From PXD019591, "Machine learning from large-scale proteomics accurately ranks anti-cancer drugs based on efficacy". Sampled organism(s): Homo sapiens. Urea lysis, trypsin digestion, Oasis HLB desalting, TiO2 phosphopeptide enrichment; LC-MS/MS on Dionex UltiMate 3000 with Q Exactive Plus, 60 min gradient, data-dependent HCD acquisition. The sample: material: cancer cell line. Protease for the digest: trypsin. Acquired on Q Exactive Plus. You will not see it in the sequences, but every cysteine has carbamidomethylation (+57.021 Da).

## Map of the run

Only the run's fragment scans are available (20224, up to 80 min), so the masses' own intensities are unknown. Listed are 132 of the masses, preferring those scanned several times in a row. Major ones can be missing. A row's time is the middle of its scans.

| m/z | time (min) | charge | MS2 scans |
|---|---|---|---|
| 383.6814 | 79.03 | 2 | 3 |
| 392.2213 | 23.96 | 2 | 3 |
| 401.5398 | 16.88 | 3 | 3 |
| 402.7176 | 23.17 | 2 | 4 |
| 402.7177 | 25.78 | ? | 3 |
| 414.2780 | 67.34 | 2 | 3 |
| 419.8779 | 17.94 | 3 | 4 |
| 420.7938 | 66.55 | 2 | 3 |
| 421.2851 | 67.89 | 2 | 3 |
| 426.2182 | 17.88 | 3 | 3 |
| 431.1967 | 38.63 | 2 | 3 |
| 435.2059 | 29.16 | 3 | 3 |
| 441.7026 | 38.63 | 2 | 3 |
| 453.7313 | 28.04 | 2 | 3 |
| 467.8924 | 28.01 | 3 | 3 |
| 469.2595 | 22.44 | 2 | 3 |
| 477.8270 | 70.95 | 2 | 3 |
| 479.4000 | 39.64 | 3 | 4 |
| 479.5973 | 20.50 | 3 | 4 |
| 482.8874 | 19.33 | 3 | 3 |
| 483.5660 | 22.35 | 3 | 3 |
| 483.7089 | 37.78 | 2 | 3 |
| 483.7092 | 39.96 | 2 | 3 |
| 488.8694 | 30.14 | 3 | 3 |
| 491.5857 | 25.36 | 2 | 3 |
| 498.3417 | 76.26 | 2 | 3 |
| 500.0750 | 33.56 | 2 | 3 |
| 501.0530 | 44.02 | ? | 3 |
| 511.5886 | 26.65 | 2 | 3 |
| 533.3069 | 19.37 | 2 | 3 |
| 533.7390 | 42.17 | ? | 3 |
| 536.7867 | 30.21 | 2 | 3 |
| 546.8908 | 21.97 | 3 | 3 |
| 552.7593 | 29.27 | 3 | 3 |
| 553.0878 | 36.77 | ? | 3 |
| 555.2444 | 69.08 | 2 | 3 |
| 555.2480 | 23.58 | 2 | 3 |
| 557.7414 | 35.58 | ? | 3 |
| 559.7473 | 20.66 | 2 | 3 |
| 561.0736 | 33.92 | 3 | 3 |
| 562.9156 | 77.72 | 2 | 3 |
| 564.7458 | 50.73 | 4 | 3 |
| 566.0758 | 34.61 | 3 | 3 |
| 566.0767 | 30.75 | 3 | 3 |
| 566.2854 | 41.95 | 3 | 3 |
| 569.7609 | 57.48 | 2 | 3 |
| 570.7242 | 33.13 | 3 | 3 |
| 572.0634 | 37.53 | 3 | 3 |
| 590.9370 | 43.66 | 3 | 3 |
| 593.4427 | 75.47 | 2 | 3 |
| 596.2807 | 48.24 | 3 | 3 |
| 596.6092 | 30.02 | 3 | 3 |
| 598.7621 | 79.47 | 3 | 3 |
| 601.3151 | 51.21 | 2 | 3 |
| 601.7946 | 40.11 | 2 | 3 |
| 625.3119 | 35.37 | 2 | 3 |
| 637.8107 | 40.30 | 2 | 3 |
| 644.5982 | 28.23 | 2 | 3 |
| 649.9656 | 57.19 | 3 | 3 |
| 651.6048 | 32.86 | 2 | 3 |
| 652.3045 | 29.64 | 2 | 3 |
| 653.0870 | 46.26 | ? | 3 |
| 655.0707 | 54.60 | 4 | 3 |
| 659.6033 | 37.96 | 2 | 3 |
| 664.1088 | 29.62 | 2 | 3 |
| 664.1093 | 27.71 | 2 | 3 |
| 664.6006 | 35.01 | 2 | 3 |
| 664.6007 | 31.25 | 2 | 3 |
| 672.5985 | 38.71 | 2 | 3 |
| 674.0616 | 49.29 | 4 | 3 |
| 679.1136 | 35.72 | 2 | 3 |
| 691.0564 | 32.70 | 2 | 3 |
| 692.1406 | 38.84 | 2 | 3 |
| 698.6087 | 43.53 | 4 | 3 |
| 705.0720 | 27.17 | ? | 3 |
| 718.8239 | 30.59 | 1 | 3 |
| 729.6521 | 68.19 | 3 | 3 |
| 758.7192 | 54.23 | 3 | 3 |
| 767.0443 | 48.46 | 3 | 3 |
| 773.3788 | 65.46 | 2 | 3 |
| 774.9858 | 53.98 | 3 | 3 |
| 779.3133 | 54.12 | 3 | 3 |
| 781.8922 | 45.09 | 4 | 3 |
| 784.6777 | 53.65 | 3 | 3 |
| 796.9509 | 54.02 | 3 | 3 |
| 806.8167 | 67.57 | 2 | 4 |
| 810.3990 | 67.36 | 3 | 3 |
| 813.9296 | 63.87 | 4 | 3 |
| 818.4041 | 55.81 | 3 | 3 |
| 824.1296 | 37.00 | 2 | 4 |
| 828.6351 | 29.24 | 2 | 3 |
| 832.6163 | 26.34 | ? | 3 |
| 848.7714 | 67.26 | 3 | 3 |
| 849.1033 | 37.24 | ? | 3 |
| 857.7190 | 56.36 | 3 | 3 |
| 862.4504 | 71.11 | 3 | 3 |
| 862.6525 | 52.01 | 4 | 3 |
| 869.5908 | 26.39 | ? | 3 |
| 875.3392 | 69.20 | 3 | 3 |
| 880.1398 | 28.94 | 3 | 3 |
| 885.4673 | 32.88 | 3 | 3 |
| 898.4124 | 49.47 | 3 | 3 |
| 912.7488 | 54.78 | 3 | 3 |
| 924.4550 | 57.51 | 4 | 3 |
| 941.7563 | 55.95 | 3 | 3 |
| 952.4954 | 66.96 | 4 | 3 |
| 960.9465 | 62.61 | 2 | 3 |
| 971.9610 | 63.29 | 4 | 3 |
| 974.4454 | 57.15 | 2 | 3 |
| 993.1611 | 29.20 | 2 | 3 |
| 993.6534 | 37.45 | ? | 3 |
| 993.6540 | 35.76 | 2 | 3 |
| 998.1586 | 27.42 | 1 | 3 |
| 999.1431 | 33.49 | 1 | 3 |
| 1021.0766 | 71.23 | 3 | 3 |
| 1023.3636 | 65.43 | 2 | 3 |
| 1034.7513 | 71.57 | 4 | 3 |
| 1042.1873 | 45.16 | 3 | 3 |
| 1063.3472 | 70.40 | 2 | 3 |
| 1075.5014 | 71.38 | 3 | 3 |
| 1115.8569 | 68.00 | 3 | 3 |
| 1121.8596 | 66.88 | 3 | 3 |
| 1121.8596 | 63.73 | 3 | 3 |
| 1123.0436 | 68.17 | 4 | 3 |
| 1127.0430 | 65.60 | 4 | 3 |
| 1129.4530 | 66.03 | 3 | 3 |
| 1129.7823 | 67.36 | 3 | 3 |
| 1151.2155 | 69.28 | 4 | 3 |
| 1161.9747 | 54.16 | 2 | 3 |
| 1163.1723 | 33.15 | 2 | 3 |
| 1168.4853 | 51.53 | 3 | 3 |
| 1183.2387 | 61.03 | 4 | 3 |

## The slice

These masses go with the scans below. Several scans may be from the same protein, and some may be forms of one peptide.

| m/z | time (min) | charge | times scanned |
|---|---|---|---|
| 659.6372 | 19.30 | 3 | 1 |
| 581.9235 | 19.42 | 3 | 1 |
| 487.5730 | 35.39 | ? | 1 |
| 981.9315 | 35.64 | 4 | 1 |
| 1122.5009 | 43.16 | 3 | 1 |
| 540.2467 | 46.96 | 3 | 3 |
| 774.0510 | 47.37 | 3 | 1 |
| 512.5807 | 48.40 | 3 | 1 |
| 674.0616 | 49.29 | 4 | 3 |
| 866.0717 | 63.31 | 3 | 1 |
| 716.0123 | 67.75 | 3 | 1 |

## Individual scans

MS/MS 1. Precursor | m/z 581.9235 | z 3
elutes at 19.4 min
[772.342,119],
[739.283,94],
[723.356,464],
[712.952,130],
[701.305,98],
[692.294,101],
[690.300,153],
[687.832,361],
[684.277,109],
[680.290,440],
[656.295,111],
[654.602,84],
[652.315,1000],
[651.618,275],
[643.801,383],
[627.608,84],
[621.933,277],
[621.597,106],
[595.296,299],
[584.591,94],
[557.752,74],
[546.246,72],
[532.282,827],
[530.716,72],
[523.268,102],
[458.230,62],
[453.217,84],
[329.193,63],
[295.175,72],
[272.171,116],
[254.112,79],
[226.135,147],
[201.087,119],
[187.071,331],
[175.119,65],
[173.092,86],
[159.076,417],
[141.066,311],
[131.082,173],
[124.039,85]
Ions assigned:
- y(1) +R, 175.119
- y(6), 652.315
- y(12)++, 701.305
- y(14)++ +AA, 772.342
- b(2) +EA, 201.087
- y(11)-H3PO4++, 595.296
- y(12)-H2O++, 692.294
- y(13)-H3PO4++, 687.832
- y(14)-H3PO4++, 723.356
- b(3)-H2O, 254.112
- a(2), 173.092
Peptide call: EAAANTNRPS[Phospho]PGGHER
Estimated confidence: 80%
Competing matches: EAAANT[Phospho]NRPSPGGHER, probability 10%
The doubt is over which residue is modified.

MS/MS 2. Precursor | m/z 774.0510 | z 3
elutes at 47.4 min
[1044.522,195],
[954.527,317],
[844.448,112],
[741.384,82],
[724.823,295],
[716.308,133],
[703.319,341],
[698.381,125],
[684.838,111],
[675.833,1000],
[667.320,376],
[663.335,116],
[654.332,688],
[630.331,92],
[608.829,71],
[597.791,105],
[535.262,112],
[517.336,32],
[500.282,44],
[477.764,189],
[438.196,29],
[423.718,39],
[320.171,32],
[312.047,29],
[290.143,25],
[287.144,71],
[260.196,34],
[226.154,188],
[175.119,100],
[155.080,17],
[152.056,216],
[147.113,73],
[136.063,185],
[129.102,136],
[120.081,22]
Ions assigned:
- y(1) +K, 147.113
- y(2) +I, 260.196
- y(5) +SAV, 517.336
- y(9), 954.527
- y(9)++, 477.764
- y(15)++, 844.448
- y(1)-H2O, 129.102
- b(5)-H3PO4, 535.262
- prec-H3PO4+++, 741.384
- immonium F, 120.081
Peptide call: S[Phospho]QSHLPYFTPKPPQDSAVIK
Estimated confidence: 55%
Competing matches: SQS[Phospho]HLPYFTPKPPQDSAVIK, probability 30%
The doubt is over which residue is modified.

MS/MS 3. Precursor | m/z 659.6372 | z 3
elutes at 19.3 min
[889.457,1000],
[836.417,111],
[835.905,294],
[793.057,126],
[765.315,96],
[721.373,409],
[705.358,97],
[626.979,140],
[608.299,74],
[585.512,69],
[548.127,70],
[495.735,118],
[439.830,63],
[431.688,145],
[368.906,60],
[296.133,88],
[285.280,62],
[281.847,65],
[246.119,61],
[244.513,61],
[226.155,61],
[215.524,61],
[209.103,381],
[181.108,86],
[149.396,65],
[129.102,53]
Ions assigned:
- y(7), 721.373
- y(9) +PA, 889.457
- b(2) +HA, 209.103
- b(3) +S, 296.133
- y(14)-H3PO4++, 705.358
- y(17)-H3PO4++, 835.905
- b(8)-H3PO4, 765.315
- b(9)-H3PO4++, 431.688
- b(10)-H3PO4++, 495.735
- a(2), 181.108
- prec-H3PO4+++, 626.979
- internal PK, 226.155
Peptide call: HASSSPES[Phospho]PKPAPAPGSHR
Estimated confidence: 65%
Competing matches: HASSS[Phospho]PESPKPAPAPGSHR, probability 15%; HASS[Phospho]SPESPKPAPAPGSHR, probability 5%
The doubt is over which residue is modified.

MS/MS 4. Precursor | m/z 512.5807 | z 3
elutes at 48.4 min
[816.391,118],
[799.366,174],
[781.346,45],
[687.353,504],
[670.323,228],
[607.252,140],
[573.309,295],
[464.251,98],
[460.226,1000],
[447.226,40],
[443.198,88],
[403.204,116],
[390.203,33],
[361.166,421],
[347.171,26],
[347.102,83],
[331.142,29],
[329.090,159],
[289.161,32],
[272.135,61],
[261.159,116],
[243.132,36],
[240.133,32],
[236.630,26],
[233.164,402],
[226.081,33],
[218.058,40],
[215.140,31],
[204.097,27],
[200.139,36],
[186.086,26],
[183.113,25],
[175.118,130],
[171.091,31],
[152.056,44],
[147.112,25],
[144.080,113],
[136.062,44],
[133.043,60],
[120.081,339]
Ions assigned:
- y(1) +R, 175.118
- y(2) +N, 289.161
- y(3) +N, 403.204
- y(4) +G, 460.226
- y(5) +L, 573.309
- y(6) +N, 687.353
- y(7) +E, 816.391
- b(2) +FI, 261.159
- b(3) +E, 390.203
- b(4) +G, 447.226
- b(5) +C, 607.252
- y(2)-NH3, 272.135
- y(4)-NH3, 443.198
- y(6)-NH3, 670.323
- y(7)-NH3, 799.366
- a(2), 233.164
- internal IE-CO, 215.140
- internal GC, 218.058
- internal IE, 243.132
- internal EGC-H2O, 329.090
- internal GCL, 331.142
- internal EGC, 347.102
- immonium F, 120.081
- immonium C(cam), 133.043
Peptide call: FIEGCLENLGNNR
Estimated confidence: 99%

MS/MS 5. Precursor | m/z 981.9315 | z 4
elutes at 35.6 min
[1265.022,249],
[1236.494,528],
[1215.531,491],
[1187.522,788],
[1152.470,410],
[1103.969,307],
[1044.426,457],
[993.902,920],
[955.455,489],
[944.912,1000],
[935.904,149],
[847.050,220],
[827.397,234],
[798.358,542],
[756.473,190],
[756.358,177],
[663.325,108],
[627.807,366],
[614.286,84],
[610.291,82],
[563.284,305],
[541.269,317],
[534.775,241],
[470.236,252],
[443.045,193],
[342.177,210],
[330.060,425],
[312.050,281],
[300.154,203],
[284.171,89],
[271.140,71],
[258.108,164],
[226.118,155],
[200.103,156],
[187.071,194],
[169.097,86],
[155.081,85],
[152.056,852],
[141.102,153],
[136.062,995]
Ions assigned:
- y(2) +HK, 284.171
- y(6), 798.358
- y(18)++, 993.902
- y(19)++ +T, 1044.426
- y(21)++ +SE, 1152.470
- y(23)++ +PA, 1236.494
- y(24)++ +G, 1265.022
- b(4), 271.140
- b(5) +A, 342.177
- b(6) +Q, 470.236
- b(7) +A, 541.269
- b(9) +SQ, 756.358
- b(10) +A, 827.397
- b(11) +Q, 955.455
- y(18)-H3PO4++, 944.912
- y(23)-H3PO4++, 1187.522
- b(8)-H2O, 610.291
- internal PA-CO, 141.102
- internal GP, 155.081
- internal PA, 169.097
- internal GE, 187.071
- internal AQ, 200.103
- internal AGP, 226.118
- internal QE, 258.108
- internal LGE, 300.154
Peptide call: AAAGAQASQAQLGEAAGPASETPAGTESPHSSAS[Phospho]PCQEHK
Estimated confidence: 40%
Competing matches: AAAGAQASQAQLGEAAGPASETPAGTES[Phospho]PHSSASPCQEHK, probability 30%; AAAGAQASQAQLGEAAGPASETPAGTESPHSS[Phospho]ASPCQEHK, probability 10%; AAAGAQASQAQLGEAAGPASETPAGTESPHS[Phospho]SASPCQEHK, probability 5%
The doubt is over which residue is modified.

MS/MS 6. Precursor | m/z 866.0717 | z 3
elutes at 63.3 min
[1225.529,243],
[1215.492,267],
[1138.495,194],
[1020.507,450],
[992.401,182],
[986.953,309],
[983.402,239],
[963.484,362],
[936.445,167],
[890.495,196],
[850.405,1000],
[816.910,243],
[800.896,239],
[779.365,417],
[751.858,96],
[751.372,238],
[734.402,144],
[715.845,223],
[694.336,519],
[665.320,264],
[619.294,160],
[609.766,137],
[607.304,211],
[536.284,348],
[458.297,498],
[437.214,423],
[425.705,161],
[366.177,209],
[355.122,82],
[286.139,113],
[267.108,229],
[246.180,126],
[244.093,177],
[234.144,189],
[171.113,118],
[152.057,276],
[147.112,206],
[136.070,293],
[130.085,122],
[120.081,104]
Ions assigned:
- y(1) +K, 147.112
- y(4) +PLT, 458.297
- y(6) +FE, 734.402
- y(8) +GV, 890.495
- b(8), 983.402
- b(22)++, 1225.529
- y(1)-NH3, 130.085
- b(5)-NH3++, 286.139
- b(10)-H2O, 1215.492
- immonium F, 120.081
Peptide call: RISACLS[Phospho]DYSLASDSGVFEPLTK
Estimated confidence: 30%
Competing matches: RIS[Phospho]ACLSDYSLASDSGVFEPLTK, probability 20%; RISACLSDY[Phospho]SLASDSGVFEPLTK, probability 5%
The doubt is over which residue is modified.

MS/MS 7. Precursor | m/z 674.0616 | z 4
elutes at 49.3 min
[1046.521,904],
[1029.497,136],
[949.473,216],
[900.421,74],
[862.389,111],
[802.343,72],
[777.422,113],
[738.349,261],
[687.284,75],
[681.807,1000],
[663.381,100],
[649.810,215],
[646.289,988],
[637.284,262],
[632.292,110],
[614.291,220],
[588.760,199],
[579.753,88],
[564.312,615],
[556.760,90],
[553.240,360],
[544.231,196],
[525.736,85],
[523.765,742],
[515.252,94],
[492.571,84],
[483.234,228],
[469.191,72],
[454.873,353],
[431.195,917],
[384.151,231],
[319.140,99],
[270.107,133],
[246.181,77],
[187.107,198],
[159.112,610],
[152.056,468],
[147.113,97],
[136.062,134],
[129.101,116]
Ions assigned:
- y(1) +K, 147.113
- y(2) +V, 246.181
- y(11)++, 588.760
- b(8), 1029.497
- b(8)++, 515.252
- y(1)-H2O, 129.101
Peptide call: LMYEHNLQRTACNM[Oxidation]TYGSFGGVK
Estimated confidence: 50%
Competing matches: LM[Oxidation]YEHNLQRTACNMTYGSFGGVK, probability 10%
The doubt is over which residue is modified.

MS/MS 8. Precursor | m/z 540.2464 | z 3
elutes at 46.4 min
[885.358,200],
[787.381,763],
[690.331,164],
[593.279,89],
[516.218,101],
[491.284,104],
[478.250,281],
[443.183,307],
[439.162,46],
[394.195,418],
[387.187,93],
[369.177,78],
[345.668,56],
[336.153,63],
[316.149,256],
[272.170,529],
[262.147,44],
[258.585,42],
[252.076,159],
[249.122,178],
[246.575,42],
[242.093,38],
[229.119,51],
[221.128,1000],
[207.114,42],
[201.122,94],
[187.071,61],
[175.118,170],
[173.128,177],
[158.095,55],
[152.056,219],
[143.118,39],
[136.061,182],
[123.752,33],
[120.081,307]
Ions assigned:
- y(1) +R, 175.118
- y(2) +P, 272.170
- y(3) +S[Phospho], 439.162
- y(7), 885.358
- y(7)++, 443.183
- b(2) +TF, 249.122
- b(3) +S, 336.153
- y(4)-H3PO4, 478.250
- y(5)-H3PO4, 593.279
- y(6)-H3PO4, 690.331
- y(6)-H3PO4++, 345.668
- y(7)-H3PO4, 787.381
- y(7)-H3PO4++, 394.195
- a(2), 221.128
- internal SL-CO, 173.128
- internal DA, 187.071
- internal SL, 201.122
- internal LD, 229.119
- internal SLD, 316.149
- internal SLDA, 387.187
- immonium F, 120.081
Peptide call: TFSLDAVPPDHS[Phospho]PR
Estimated confidence: 99%

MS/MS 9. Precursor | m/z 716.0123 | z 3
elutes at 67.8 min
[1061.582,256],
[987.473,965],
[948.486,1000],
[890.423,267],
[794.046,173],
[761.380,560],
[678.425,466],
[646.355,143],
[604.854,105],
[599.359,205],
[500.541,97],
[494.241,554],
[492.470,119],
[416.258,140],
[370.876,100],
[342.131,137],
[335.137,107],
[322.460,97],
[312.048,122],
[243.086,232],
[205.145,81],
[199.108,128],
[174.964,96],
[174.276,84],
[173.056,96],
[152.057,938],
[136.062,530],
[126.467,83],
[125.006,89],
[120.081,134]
Ions assigned:
- y(3) +LQR, 416.258
- y(5) +TE, 646.355
- y(6) +D, 761.380
- y(7) +E, 890.423
- y(8) +P, 987.473
- y(8)++, 494.241
- b(5)-H3PO4, 599.359
- b(8)-H3PO4, 948.486
- b(9)-H3PO4, 1061.582
- internal PED, 342.131
- immonium F, 120.081
Peptide call: FRLS[Phospho]LFSDLPEDTELQR
Estimated confidence: 75%
Competing matches: FRLSLFS[Phospho]DLPEDTELQR, probability 15%
The doubt is over which residue is modified.

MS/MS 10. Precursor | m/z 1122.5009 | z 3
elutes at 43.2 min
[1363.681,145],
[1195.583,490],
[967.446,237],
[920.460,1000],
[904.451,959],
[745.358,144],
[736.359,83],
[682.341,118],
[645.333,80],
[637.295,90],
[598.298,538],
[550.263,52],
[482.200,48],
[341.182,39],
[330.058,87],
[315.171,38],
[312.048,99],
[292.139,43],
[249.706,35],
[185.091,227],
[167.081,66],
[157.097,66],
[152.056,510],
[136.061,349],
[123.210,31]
Ions assigned:
- y(5), 550.263
- y(6) +S, 637.295
- y(7) +V, 736.359
- y(9) +PA, 904.451
- y(12) +PGH, 1195.583
- y(12)++, 598.298
- y(14) +PA, 1363.681
- y(14)++, 682.341
- b(2) +[Acetyl]-AA, 185.091
- y(16)-H3PO4++, 745.358
- y(20)-H3PO4++, 920.460
- b(2)-H2O, 167.081
- a(2), 157.097
- internal PGH, 292.139
Peptide call: [Acetyl]-AAPSPSGGGGSGGGSGSGTPGPVGS[Phospho]PAPGHPAVSSMQGK
Estimated confidence: 60%

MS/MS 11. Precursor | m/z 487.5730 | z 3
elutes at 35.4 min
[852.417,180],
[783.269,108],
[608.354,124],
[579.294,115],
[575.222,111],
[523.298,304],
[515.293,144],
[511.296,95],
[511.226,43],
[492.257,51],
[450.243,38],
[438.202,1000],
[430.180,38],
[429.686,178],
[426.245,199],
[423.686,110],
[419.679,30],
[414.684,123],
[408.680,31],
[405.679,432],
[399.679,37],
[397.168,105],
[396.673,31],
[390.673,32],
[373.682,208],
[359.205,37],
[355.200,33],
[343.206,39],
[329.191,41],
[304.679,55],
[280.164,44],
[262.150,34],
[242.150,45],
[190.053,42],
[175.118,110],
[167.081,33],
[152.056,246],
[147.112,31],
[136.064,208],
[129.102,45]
Ions assigned:
- y(1) +R, 175.118
- y(3) +PA, 343.206
- y(5) +PA, 511.296
- y(6) +P, 608.354
- y(6)++, 304.679
- y(9)++ +PGH, 450.243
- b(2)-H3PO4, 167.081
Peptide call: S[Phospho]PSPLPGHPPAPAR
Estimated confidence: 70%
Competing matches: SPS[Phospho]PLPGHPPAPAR, probability 20%
The doubt is over which residue is modified.

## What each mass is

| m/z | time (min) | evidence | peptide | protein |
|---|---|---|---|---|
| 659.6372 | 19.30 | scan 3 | HASSSPES[Phospho]PKPAPAPGSHR (site uncertain) | SRRM2 |
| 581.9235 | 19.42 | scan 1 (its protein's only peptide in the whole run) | EAAANTNRPS[Phospho]PGGHER (site uncertain) | NUPR1 (rests on one peptide) |
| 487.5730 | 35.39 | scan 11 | S[Phospho]PSPLPGHPPAPAR (site uncertain) | MAST3 |
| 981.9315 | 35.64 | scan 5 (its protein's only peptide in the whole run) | AAAGAQASQAQLGEAAGPASETPAGTESPHSSAS[Phospho]PCQEHK (site uncertain) | FOXA2 (rests on one peptide) |
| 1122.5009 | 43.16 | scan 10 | [Acetyl]-AAPSPSGGGGSGGGSGSGTPGPVGS[Phospho]PAPGHPAVSSMQGK (uncertain) | MAP2K4, if the peptide is right |
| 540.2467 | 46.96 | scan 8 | TFSLDAVPPDHS[Phospho]PR | RTKN |
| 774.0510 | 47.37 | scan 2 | S[Phospho]QSHLPYFTPKPPQDSAVIK (site uncertain) | PLEKHA1 (or a close relative) |
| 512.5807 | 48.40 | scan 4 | FIEGCLENLGNNR | USP34 |
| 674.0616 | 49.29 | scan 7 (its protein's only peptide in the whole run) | LMYEHNLQRTACNM[Oxidation]TYGSFGGVK (uncertain) | BBS9, if the peptide is right (rests on one peptide) |
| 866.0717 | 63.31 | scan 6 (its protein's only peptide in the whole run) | RISACLS[Phospho]DYSLASDSGVFEPLTK (only a guess) | WWC3, if the peptide is right (rests on one peptide) |
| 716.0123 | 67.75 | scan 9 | FRLS[Phospho]LFSDLPEDTELQR (site uncertain) | RTKN |

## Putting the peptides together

- Scans 8 and 9: 2 peptides of Rhotekin (RTKN, Q9BST9). These scans cover residues 27-43 and 518-531 of its 563 residues.